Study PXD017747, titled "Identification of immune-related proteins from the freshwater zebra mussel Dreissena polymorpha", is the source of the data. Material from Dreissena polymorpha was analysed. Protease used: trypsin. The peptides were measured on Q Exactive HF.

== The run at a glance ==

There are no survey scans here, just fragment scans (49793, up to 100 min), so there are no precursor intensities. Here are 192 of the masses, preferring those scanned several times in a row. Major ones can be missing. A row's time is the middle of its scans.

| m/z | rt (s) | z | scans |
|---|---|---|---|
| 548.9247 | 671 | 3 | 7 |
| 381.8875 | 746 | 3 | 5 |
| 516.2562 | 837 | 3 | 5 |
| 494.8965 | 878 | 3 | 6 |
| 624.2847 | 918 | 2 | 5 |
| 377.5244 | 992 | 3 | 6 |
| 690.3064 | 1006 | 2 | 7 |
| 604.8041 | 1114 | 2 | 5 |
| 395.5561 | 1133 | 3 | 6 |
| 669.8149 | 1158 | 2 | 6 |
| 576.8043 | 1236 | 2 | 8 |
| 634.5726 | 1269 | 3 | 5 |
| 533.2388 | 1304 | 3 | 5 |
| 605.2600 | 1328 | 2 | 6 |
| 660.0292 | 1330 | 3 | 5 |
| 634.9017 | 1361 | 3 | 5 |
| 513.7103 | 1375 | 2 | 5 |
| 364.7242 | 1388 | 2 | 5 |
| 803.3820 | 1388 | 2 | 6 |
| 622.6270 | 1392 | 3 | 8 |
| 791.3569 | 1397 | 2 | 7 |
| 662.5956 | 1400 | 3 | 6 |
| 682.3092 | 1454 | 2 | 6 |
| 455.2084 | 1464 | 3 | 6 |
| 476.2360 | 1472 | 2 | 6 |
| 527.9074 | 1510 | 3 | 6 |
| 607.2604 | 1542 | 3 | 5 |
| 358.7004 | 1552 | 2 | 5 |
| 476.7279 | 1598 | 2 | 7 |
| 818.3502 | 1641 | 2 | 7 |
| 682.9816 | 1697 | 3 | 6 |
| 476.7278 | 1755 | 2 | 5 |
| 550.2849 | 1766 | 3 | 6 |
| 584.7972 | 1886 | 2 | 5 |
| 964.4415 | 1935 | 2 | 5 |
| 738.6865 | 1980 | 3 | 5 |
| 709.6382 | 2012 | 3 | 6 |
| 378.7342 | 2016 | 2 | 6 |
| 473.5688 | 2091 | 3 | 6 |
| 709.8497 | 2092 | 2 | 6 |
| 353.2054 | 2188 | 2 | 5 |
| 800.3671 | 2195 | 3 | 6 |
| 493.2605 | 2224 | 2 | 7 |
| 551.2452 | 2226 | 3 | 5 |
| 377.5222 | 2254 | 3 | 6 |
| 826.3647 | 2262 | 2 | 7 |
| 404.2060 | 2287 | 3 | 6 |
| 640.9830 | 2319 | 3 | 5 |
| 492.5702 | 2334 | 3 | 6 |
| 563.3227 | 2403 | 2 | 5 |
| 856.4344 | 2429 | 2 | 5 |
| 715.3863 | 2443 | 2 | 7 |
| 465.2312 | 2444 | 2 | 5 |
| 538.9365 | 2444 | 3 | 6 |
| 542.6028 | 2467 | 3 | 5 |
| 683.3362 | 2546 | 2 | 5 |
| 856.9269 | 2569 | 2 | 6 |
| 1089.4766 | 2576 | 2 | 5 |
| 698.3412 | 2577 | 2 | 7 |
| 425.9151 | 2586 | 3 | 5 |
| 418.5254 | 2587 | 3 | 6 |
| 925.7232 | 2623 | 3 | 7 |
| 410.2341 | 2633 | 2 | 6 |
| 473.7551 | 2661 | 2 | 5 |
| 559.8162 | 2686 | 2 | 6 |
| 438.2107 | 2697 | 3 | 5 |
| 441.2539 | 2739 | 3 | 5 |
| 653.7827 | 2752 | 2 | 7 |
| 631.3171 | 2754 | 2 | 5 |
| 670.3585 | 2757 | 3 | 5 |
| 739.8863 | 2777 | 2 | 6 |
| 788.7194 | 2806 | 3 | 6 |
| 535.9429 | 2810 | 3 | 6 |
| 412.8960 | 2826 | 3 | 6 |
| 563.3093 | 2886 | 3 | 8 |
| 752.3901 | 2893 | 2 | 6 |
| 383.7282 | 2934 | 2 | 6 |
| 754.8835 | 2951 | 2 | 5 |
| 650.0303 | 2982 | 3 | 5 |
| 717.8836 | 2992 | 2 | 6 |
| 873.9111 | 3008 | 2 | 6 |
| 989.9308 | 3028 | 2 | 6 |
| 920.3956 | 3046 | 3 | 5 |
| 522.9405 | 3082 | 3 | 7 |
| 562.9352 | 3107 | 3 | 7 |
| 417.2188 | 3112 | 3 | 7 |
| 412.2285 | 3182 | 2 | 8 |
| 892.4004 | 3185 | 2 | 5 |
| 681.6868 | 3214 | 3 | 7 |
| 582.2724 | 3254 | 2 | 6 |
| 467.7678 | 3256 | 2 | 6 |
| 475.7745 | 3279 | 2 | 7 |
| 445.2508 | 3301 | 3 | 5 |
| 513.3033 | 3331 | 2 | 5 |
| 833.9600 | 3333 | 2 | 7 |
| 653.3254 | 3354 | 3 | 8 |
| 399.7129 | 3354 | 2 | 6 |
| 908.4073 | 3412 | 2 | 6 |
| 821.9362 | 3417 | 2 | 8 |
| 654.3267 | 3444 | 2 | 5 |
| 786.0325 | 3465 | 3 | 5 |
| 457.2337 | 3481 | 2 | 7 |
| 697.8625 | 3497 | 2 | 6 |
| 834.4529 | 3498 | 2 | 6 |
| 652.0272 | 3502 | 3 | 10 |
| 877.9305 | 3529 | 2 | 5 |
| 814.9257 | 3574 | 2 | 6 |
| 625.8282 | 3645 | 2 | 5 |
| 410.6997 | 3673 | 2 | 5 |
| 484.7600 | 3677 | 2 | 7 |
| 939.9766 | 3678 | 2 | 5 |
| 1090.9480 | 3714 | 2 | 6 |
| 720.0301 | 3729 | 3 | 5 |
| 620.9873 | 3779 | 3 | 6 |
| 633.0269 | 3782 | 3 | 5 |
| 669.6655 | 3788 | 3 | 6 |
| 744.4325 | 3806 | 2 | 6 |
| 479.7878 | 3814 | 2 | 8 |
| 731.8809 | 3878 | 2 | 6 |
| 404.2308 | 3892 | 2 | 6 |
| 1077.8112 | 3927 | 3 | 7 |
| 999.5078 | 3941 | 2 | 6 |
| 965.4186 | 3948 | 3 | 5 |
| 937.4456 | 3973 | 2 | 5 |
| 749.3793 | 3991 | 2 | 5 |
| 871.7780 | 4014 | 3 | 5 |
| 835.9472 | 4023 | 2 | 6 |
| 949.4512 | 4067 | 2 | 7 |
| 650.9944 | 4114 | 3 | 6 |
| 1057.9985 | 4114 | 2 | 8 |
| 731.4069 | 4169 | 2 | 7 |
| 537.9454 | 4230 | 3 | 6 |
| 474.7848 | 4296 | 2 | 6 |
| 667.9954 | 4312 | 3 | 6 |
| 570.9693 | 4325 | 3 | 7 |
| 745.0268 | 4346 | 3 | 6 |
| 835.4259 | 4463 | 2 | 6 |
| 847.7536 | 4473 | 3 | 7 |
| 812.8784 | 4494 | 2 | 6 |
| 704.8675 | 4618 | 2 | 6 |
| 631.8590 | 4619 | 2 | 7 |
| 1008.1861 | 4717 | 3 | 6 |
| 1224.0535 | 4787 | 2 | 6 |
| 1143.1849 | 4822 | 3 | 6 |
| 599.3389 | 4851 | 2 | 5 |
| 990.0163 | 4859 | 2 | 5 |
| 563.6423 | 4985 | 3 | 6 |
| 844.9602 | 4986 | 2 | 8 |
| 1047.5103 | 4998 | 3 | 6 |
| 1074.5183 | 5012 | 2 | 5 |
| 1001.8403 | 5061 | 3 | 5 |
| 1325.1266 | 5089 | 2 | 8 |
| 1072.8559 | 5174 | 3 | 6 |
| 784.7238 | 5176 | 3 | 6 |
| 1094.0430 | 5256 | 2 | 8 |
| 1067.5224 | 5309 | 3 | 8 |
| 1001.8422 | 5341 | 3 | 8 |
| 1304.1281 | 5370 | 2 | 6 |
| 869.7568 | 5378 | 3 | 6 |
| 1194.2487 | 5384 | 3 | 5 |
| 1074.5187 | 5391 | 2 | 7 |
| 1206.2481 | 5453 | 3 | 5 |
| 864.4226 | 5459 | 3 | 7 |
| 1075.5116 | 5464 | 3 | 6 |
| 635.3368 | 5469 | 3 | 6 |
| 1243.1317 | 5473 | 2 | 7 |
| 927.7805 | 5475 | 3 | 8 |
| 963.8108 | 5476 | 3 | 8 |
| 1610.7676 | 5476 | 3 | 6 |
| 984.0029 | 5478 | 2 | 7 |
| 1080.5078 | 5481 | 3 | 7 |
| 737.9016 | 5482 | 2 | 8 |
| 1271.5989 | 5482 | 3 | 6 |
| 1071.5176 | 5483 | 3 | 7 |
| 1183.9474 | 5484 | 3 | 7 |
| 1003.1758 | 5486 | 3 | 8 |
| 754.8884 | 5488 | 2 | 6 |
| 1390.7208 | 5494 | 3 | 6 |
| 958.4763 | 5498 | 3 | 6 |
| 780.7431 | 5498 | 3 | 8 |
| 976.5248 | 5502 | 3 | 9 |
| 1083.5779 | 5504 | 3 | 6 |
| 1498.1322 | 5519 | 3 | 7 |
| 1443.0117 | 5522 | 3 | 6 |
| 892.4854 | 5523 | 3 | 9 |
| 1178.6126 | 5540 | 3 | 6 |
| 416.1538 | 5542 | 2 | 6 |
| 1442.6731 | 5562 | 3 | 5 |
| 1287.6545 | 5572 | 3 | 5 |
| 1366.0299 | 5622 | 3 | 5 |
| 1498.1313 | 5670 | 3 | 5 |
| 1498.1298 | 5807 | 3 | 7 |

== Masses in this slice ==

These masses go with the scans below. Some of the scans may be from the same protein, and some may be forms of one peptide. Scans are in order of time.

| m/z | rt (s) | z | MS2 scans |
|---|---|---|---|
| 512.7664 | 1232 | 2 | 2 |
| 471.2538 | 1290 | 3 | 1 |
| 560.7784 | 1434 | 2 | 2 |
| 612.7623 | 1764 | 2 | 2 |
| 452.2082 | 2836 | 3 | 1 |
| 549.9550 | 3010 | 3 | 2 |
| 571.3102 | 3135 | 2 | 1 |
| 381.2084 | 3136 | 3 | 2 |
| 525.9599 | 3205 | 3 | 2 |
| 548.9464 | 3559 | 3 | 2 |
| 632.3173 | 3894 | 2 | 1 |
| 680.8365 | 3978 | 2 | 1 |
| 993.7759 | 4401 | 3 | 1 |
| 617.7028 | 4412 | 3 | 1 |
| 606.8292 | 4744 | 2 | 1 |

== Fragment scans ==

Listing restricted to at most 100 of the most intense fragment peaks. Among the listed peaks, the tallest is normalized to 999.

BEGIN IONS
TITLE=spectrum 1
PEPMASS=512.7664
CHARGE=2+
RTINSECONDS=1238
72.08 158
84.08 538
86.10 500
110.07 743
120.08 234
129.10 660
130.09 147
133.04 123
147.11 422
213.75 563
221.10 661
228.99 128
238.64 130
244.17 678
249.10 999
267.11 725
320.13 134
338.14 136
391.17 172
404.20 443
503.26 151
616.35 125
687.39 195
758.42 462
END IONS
Matched peaks:
- 72.08: V immonium
- 84.08: K-NH3 immonium
- 86.10: L/I immonium
- 110.07: H immonium
- 129.10: y(1)-H2O
- 130.09: y(1)-NH3
- 133.04: C(cam) immonium
- 147.11: y(1)
- 244.17: y(2)
- 249.10: b(2)-H2O
- 267.11: b(2)
- 320.13: b(3)-H2O
- 338.14: b(3)
- 391.17: b(4)-H2O
- 404.20: y(3)
- 503.26: y(4)
- 616.35: y(5)
- 687.39: y(6)
- 758.42: y(7)
Match: EHAALVC[+57.0215]PK 99%
Protein: ShKT domain-containing protein (DPMN_032101, A0A9D4M5X2)

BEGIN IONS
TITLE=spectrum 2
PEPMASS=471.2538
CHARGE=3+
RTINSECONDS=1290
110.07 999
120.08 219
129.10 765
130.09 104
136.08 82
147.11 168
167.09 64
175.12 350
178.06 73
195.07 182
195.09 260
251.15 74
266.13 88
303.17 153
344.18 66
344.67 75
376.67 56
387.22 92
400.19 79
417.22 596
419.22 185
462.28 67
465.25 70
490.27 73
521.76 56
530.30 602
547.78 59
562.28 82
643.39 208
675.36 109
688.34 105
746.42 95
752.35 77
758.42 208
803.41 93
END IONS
Matched peaks:
- 110.07: H immonium
- 120.08: b(2)-H2O++
- 175.12: y(1)
- 251.15: int. LH
- 303.17: y(2)
- 376.67: b(6)-NH3++
- 400.19: y(3)-NH3
- 417.22: y(3)
- 465.25: p-H2O+++
- 490.27: b(4)-NH3
- 521.76: y(8)++
- 530.30: y(4)
- 643.39: y(5)
- 752.35: b(6)-NH3
- 758.42: y(6)
Match: QKLHM[+15.9949]DIINQR 99%
Protein: C1q domain-containing protein (DPMN_138144, A0A9D4JFC2)

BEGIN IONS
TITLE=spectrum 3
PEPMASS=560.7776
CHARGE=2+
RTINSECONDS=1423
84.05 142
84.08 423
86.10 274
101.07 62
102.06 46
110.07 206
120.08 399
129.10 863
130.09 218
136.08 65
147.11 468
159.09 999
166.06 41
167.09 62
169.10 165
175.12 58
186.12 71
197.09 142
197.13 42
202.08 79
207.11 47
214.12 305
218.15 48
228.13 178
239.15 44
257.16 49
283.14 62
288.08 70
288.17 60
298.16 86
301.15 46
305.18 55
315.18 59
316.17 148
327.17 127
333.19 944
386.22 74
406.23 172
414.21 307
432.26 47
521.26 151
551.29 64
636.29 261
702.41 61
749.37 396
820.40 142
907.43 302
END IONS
Matched peaks:
- 84.08: K-NH3 immonium
- 86.10: L/I immonium
- 129.10: y(1)-H2O
- 130.09: y(1)-NH3
- 147.11: y(1)
- 186.12: a(2)
- 197.09: b(2)-NH3
- 214.12: b(2)
- 218.15: y(2)
- 283.14: b(3)-H2O
- 301.15: b(3)
- 305.18: y(3)
- 406.23: y(4)
- 521.26: y(5)
- 636.29: y(6)
- 749.37: y(7)
- 820.40: y(8)
- 907.43: y(9)
Match: VNSALDDTSAK 99%
Protein: C1q domain-containing protein (DPMN_138144, A0A9D4JFC2)

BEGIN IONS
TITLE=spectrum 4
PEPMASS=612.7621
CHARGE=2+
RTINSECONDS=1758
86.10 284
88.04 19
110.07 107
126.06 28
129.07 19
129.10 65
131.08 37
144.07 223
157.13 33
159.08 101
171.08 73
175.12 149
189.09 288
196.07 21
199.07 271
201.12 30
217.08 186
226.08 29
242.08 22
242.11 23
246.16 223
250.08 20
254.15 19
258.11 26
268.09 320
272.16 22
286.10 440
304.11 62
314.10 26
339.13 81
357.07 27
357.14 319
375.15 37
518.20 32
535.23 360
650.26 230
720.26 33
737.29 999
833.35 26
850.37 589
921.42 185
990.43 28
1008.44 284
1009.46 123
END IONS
Matched peaks:
- 86.10: L/I immonium
- 88.04: a(1)
- 131.08: int. SA-CO
- 159.08: int. SA
- 175.12: y(1)
- 189.09: a(2)
- 199.07: b(2)-H2O
- 201.12: int. LS
- 217.08: b(2)
- 246.16: y(2)
- 254.15: int. SAL-H2O
- 272.16: int. SAL
- 286.10: b(3)-H2O
- 304.11: b(3)
- 357.14: b(4)-H2O
- 375.15: b(4)
- 518.20: y(4)-NH3
- 535.23: y(4)
- 650.26: y(5)
- 720.26: y(6)-NH3
- 737.29: y(6)
- 833.35: y(7)-NH3
- 850.37: y(7)
- 921.42: y(8)
- 990.43: y(9)-H2O
- 1008.44: y(9)
Match: DTSALSDC[+57.0215]EAR 99%
Protein: C-type lectin domain-containing protein (DPMN_100975, A0A9D4LGP6)

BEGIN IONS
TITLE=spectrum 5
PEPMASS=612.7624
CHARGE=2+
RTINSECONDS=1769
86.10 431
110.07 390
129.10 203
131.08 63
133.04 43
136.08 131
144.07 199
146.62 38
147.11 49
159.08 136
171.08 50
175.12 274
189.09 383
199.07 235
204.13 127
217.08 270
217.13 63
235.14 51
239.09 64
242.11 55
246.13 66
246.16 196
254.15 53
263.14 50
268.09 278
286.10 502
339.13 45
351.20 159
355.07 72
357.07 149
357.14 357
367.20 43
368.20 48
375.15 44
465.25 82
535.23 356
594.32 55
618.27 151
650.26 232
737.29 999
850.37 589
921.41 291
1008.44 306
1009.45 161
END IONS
Same precursor as scan 4 and at about the same time. Recurring here: that scan's y(1), y(2), y(4), y(5), y(6), y(7), y(8) and y(9).
Matched peaks:
- 86.10: L/I immonium
- 131.08: int. SA-CO
- 133.04: C(cam) immonium
- 159.08: int. SA
- 175.12: y(1)
- 189.09: a(2)
- 199.07: b(2)-H2O
- 217.08: b(2)
- 246.16: y(2)
- 286.10: b(3)-H2O
- 357.14: b(4)-H2O
- 375.15: b(4)
- 535.23: y(4)
- 650.26: y(5)
- 737.29: y(6)
- 850.37: y(7)
- 921.41: y(8)
- 1008.44: y(9)
Match: DTSALSDC[+57.0215]EAR 99%
Protein: C-type lectin domain-containing protein (DPMN_100975, A0A9D4LGP6)

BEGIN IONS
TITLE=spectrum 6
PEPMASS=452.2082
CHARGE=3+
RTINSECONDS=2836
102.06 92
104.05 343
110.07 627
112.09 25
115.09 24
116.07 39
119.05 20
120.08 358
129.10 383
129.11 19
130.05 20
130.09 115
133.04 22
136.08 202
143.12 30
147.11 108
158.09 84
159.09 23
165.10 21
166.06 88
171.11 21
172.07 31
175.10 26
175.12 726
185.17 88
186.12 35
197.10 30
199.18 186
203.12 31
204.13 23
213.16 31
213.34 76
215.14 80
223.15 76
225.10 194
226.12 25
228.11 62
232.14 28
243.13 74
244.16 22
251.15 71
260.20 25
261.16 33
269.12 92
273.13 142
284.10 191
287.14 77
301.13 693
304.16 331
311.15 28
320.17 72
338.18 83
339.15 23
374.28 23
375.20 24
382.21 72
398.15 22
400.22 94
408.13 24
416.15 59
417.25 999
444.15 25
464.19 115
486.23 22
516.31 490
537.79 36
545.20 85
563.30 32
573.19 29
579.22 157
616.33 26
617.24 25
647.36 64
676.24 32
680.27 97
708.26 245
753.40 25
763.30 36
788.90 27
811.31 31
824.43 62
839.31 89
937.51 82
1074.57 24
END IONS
Matched peaks:
- 102.06: E immonium
- 104.05: M immonium
- 110.07: H immonium
- 112.09: R-NH3 immonium
- 129.11: R immonium
- 136.08: Y immonium
- 158.09: y(1)-NH3
- 175.12: y(1)
- 185.17: int. VL-CO
- 213.16: int. VL
- 215.14: int. LE-CO
- 243.13: int. LE
- 273.13: a(2)
- 287.14: y(2)-NH3
- 301.13: b(2)
- 304.16: y(2)
- 400.22: y(3)-NH3
- 416.15: int. HYD
- 417.25: y(3)
- 464.19: b(3)
- 516.31: y(4)
- 545.20: int. HYDE
- 579.22: b(4)
- 647.36: y(5)
- 680.27: a(5)
- 708.26: b(5)
- 811.31: a(6)
- 839.31: b(6)
Match: YHYDEMVLER 99%
Protein: C1q domain-containing protein (DPMN_138144, A0A9D4JFC2)

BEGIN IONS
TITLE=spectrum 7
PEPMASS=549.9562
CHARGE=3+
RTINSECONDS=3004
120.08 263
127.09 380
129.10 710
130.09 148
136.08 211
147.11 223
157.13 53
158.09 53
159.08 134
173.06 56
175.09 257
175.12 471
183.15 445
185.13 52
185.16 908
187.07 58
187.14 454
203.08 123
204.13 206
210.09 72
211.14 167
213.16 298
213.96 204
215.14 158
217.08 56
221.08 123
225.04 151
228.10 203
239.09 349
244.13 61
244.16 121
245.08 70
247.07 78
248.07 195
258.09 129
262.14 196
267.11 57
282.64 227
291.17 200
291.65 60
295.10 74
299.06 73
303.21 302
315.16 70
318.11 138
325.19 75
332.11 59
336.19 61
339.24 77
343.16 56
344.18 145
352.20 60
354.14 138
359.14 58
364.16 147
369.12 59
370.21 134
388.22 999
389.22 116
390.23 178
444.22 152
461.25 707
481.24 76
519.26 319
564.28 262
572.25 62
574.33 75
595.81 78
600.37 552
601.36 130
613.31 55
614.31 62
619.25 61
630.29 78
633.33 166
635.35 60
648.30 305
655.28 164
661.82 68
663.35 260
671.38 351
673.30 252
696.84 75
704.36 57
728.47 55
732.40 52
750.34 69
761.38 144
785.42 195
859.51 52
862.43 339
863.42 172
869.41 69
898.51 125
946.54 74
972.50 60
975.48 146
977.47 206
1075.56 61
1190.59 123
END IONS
Matched peaks:
- 158.09: y(1)-NH3
- 173.06: b(2)
- 175.12: y(1)
- 336.19: y(6)++
- 444.22: y(4)-NH3
- 461.25: y(4)
- 574.33: y(5)
- 619.25: b(6)-H2O
- 671.38: y(6)
- 750.34: b(7)
- 785.42: y(7)
- 863.42: b(8)
- 898.51: y(8)
- 977.47: b(9)
Match: DGTPEHIINPIQSAR 90%
Protein: Uncharacterized protein (DPMN_006628, A0A9D4MVT4)

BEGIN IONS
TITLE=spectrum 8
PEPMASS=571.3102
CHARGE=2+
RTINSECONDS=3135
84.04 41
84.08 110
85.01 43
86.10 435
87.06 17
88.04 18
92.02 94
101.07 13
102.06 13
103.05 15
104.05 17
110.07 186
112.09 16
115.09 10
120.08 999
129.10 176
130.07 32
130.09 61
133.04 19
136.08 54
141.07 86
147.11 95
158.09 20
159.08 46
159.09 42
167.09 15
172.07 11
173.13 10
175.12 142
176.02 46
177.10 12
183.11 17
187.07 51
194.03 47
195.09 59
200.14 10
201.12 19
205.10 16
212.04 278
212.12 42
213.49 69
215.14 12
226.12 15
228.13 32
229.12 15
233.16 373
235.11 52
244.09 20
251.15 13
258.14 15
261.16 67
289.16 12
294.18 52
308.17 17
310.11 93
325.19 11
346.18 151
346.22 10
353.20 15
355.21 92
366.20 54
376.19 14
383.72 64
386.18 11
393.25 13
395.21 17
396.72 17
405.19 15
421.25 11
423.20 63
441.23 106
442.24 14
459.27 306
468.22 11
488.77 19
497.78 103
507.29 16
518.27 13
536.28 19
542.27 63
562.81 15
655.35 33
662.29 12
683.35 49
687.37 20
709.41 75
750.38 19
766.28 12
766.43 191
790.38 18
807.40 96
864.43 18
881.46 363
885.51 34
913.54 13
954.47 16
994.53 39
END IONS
Matched peaks:
- 86.10: L/I immonium
- 87.06: N immonium
- 88.04: D immonium
- 110.07: H immonium
- 112.09: R-NH3 immonium
- 120.08: F immonium
- 158.09: y(1)-NH3
- 167.09: int. GH-CO
- 172.07: int. GN
- 175.12: y(1)
- 195.09: int. GH
- 201.12: int. LD-CO
- 229.12: int. LD
- 233.16: a(2)
- 251.15: int. HL
- 261.16: b(2)
- 289.16: y(2)
- 308.17: int. GHL
- 310.11: int. DGH
- 346.18: y(3)
- 355.21: y(6)++
- 376.19: b(3)
- 383.72: y(7)++
- 423.20: int. LDGH
- 441.23: y(8)++
- 442.24: y(4)-NH3
- 459.27: y(4)
- 488.77: y(9)-H2O++
- 497.78: y(9)++
- 655.35: a(6)
- 683.35: b(6)
- 709.41: y(6)
- 766.43: y(7)
- 864.43: y(8)-NH3
- 881.46: y(8)
Match: FLDGHLLGNR 75%

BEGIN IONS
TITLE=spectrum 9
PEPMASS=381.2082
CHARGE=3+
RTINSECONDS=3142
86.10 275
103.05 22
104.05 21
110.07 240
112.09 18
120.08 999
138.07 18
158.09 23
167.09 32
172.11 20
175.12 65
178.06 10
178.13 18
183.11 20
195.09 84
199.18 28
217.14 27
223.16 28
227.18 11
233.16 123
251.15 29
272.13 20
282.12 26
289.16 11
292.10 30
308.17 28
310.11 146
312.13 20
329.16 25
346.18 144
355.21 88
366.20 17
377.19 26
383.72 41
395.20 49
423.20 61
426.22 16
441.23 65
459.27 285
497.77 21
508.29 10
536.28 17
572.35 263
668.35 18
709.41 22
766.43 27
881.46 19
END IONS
Matched peaks:
- 86.10: L/I immonium
- 110.07: H immonium
- 112.09: R-NH3 immonium
- 120.08: F immonium
- 158.09: y(1)-NH3
- 167.09: int. GH-CO
- 175.12: y(1)
- 195.09: int. GH
- 199.18: int. LL-CO
- 223.16: int. HL-CO
- 227.18: int. LL
- 233.16: a(2)
- 251.15: int. HL
- 272.13: y(2)-NH3
- 289.16: y(2)
- 308.17: int. GHL
- 310.11: int. DGH
- 329.16: y(3)-NH3
- 346.18: y(3)
- 355.21: y(6)++
- 383.72: y(7)++
- 423.20: int. LDGH
- 441.23: y(8)++
- 459.27: y(4)
- 497.77: y(9)++
- 572.35: y(5)
- 709.41: y(6)
- 766.43: y(7)
- 881.46: y(8)
Match: FLDGHLLGNR 75%

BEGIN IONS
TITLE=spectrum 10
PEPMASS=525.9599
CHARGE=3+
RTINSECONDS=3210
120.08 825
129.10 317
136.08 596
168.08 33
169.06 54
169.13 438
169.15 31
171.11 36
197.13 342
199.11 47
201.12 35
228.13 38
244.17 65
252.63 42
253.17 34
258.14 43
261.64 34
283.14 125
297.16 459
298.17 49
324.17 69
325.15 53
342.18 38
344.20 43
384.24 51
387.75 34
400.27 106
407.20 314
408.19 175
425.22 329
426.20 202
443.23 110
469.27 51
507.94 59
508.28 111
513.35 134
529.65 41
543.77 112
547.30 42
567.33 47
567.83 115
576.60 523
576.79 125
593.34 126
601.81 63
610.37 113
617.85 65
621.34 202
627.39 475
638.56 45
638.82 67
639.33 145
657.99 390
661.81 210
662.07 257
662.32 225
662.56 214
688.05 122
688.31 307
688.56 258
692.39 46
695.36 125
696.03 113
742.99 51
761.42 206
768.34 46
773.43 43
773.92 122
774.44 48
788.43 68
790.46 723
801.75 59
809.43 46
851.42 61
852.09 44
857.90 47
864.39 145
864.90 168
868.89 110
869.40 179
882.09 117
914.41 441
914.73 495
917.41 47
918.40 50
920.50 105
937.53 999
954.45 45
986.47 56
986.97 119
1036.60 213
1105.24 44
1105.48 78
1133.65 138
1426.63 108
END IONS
Matched peaks: nothing assigned
Match: unassigned

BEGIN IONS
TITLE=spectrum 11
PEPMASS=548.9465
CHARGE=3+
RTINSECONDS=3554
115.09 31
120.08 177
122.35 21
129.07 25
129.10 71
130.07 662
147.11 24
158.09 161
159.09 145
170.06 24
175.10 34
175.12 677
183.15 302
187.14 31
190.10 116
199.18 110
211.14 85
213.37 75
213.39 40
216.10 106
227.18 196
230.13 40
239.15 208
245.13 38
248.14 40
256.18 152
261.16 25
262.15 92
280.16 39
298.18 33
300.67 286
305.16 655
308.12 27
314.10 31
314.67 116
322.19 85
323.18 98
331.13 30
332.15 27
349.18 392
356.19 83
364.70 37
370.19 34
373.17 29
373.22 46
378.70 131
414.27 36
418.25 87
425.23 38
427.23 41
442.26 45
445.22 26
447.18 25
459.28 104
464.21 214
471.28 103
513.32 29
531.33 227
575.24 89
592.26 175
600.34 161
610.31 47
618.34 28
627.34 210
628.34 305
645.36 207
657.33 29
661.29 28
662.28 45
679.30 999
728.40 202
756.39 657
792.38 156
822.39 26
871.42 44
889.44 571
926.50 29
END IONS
Matched peaks:
- 120.08: b(2)-NH3++
- 158.09: y(1)-NH3
- 159.09: W immonium
- 175.12: y(1)
- 183.15: int. PL-CO
- 211.14: int. PL
- 216.10: int. SQ
- 239.15: b(2)-NH3
- 245.13: y(2)-NH3
- 256.18: b(2)
- 262.15: y(2)
- 280.16: int. PLS-H2O
- 298.18: int. PLS
- 314.67: b(4)++
- 331.13: int. SQD
- 332.15: y(3)-NH3
- 349.18: y(3)
- 370.19: b(5)-NH3++
- 373.17: int. WW
- 378.70: b(5)++
- 414.27: a(3)
- 425.23: b(3)-NH3
- 427.23: b(6)++
- 442.26: b(3)
- 445.22: y(8)++
- 447.18: y(4)-NH3
- 464.21: y(4)
- 575.24: y(5)-NH3
- 592.26: y(5)
- 600.34: a(4)
- 628.34: b(4)
- 657.33: int. RWWQ
- 661.29: y(6)-H2O
- 662.28: y(6)-NH3
- 679.30: y(6)
- 728.40: a(5)
- 756.39: b(5)
- 792.38: y(7)
- 871.42: y(8)-H2O
- 889.44: y(8)
Match: VRWWQPLSQDSSR 75%

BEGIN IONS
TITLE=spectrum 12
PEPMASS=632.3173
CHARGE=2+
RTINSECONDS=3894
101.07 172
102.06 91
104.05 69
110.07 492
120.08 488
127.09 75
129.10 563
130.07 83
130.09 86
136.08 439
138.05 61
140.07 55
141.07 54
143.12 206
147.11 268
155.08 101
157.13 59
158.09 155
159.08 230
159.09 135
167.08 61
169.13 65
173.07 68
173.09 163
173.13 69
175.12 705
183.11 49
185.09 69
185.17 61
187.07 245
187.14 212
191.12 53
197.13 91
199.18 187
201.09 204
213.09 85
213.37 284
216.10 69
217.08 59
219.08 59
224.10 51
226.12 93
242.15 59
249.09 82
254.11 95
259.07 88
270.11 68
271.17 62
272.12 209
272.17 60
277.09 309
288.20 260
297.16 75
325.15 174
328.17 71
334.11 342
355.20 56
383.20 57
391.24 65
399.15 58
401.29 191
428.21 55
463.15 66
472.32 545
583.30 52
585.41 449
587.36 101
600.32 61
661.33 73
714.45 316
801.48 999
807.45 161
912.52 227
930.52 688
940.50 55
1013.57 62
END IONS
Matched peaks: nothing assigned
Match: no peptide assigned

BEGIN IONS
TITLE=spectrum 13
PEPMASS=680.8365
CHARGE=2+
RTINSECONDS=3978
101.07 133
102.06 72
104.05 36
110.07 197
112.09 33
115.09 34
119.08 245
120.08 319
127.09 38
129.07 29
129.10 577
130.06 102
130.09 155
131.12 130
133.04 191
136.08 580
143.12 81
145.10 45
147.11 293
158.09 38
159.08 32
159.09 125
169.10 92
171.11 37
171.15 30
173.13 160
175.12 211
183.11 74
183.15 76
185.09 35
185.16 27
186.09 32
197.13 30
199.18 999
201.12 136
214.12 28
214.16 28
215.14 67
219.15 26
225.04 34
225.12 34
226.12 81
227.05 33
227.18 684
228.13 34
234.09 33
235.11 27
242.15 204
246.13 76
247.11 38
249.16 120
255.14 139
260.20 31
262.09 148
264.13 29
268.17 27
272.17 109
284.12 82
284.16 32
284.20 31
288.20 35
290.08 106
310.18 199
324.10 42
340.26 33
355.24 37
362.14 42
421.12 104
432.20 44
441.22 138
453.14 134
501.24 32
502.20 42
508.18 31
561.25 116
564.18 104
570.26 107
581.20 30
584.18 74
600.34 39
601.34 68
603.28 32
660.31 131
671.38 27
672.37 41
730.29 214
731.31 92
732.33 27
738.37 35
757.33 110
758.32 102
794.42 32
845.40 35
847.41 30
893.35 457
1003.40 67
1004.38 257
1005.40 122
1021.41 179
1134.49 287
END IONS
Matched peaks:
- 101.07: Q immonium
- 102.06: E immonium
- 104.05: M immonium
- 129.10: y(1)-H2O
- 130.09: y(1)-NH3
- 133.04: C(cam) immonium
- 136.08: Y immonium
- 147.11: y(1)
- 199.18: a(2)
- 214.16: int. LQ-CO
- 227.18: b(2)
- 242.15: int. LQ
- 262.09: int. C[+57.0215]E-CO
- 290.08: int. C[+57.0215]E
- 310.18: y(2)
- 324.10: int. YC[+57.0215]
- 340.26: b(3)
- 355.24: int. LLQ
- 421.12: int. C[+57.0215]EM
- 441.22: y(3)
- 453.14: int. YC[+57.0215]E
- 502.20: y(7)-H2O++
- 570.26: y(4)
- 581.20: int. QYC[+57.0215]E
- 584.18: int. YC[+57.0215]EM
- 730.29: y(5)
- 893.35: y(6)
- 1003.40: y(7)-H2O
- 1004.38: y(7)-NH3
- 1021.41: y(7)
- 1134.49: y(8)
Match: LLLQYC[+57.0215]EMYK 99%
Protein: histidine--tRNA ligase (DPMN_108081, A0A9D4K8E4)

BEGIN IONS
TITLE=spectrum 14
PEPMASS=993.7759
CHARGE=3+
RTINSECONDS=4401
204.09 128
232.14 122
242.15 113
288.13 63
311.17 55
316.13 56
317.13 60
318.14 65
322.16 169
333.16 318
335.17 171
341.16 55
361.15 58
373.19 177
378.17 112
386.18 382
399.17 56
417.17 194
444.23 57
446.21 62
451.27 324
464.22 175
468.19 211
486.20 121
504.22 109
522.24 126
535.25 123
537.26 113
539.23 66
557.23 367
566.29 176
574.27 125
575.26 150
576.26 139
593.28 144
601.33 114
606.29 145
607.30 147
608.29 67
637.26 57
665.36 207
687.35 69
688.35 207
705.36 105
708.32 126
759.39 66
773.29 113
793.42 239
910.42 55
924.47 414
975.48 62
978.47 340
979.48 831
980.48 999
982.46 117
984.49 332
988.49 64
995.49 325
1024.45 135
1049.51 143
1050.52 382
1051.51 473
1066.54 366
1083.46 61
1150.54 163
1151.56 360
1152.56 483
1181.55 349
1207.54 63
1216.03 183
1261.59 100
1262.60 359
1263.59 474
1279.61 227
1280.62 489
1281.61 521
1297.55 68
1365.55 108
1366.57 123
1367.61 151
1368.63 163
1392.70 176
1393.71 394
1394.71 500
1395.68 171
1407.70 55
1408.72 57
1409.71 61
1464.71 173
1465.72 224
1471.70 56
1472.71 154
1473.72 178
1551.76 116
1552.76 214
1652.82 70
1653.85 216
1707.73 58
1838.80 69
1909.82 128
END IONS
Matched peaks:
- 378.17: int. VDY
- 386.18: b(3)
- 451.27: y(3)
- 522.24: int. PTWH
- 566.29: y(4)
- 575.26: int. QWYP
- 593.28: int. PTWHA
- 665.36: y(5)
- 793.42: y(6)
- 924.47: y(7)
- 978.47: y(8)-NH3
- 995.49: y(8)
- 1049.51: y(9)-NH3
- 1066.54: y(9)
- 1181.55: y(10)
- 1207.54: b(21)++
- 1216.03: y(21)++
- 1297.55: y(22)++
- 1366.57: b(11)-H2O
- 1367.61: y(12)
- 1838.80: y(16)
- 1909.82: y(17)
Match: AQWYPTWHADQNNGEDAAMQVDYIR 99%
Protein: Uncharacterized protein (DPMN_006628, A0A9D4MVT4)

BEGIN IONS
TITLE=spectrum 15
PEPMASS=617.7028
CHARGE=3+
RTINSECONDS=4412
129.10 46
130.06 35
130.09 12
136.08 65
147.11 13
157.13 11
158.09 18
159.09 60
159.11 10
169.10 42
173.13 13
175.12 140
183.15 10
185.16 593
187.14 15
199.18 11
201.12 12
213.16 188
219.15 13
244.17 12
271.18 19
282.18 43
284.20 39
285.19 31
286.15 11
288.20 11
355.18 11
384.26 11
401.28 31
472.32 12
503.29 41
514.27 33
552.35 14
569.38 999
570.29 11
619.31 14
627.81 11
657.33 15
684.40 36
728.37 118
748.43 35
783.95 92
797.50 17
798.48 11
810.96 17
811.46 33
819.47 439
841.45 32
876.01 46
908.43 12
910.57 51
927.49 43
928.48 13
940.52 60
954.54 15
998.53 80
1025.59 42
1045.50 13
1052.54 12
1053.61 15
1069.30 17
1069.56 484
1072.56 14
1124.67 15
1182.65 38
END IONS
Matched peaks: nothing assigned
Match: unidentified

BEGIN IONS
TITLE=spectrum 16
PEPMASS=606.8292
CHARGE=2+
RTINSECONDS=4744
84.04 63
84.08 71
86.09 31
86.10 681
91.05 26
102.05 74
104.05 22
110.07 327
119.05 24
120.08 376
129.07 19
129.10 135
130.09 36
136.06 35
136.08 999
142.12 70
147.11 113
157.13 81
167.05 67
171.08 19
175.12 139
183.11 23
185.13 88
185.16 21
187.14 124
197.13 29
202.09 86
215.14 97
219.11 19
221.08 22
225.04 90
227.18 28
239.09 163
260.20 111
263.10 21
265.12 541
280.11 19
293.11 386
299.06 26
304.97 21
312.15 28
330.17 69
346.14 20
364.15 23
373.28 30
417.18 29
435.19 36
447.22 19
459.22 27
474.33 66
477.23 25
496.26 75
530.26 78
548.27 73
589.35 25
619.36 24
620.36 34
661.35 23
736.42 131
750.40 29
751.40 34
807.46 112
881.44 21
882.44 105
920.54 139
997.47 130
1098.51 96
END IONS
Matched peaks:
- 84.04: E-H2O immonium
- 84.08: K-NH3 immonium
- 86.10: L/I immonium
- 102.05: E immonium
- 120.08: F immonium
- 129.10: y(1)-H2O
- 130.09: y(1)-NH3
- 136.08: Y immonium
- 147.11: y(1)
- 157.13: int. LA-CO
- 185.13: int. LA
- 187.14: int. TI-CO
- 197.13: int. TI-H2O
- 215.14: int. TI
- 219.11: int. AF
- 227.18: int. IL
- 260.20: y(2)
- 263.10: int. FD
- 265.12: a(2)
- 293.11: b(2)
- 312.15: int. DTI-H2O
- 330.17: int. DTI
- 346.14: int. FDT-H2O
- 364.15: int. FDT
- 373.28: y(3)
- 435.19: int. AFDT
- 459.22: b(4)-H2O
- 474.33: y(4)
- 477.23: b(4)
- 736.42: y(6)
- 807.46: y(7)
- 920.54: y(8)
Match: YELAFDTILK 99%
Protein: C1q domain-containing protein (DPMN_143374, A0A9D4GCS5)

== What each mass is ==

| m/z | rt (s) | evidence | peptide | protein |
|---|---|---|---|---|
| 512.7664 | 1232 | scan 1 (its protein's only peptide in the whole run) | EHAALVC[+57.0215]PK | ShKT domain-containing protein (A0A9D4M5X2) (rests on one peptide) |
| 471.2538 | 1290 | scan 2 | QKLHM[+15.9949]DIINQR | C1q domain-containing protein (A0A9D4JFC2) |
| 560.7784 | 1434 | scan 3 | VNSALDDTSAK | C1q domain-containing protein (A0A9D4JFC2) |
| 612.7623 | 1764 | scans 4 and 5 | DTSALSDC[+57.0215]EAR | C-type lectin domain-containing protein (A0A9D4LGP6) |
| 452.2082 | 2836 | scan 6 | YHYDEMVLER | C1q domain-containing protein (A0A9D4JFC2) |
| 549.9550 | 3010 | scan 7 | DGTPEHIINPIQSAR | Uncharacterized protein (A0A9D4MVT4) |
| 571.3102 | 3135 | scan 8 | FLDGHLLGNR (uncertain) | - |
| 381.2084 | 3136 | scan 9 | FLDGHLLGNR (uncertain) | - |
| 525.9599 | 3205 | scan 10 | unassigned | - |
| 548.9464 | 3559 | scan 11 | VRWWQPLSQDSSR (uncertain) | - |
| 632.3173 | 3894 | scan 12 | unassigned | - |
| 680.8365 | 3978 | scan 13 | LLLQYC[+57.0215]EMYK | histidine--tRNA ligase (A0A9D4K8E4) |
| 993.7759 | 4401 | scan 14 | AQWYPTWHADQNNGEDAAMQVDYIR | Uncharacterized protein (A0A9D4MVT4) |
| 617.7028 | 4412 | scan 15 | unassigned | - |
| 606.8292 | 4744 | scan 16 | YELAFDTILK | C1q domain-containing protein (A0A9D4GCS5) |

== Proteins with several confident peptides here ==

- Scans 2, 3 and 6: 3 peptides of C1q domain-containing protein (DPMN_138144, A0A9D4JFC2). These scans cover residues 30-39, 61-71 and 124-134 of its 270 residues.
- Scans 7 and 14: 2 peptides of Uncharacterized protein (DPMN_006628, A0A9D4MVT4). These scans cover residues 310-324 and 529-553 of its 559 residues.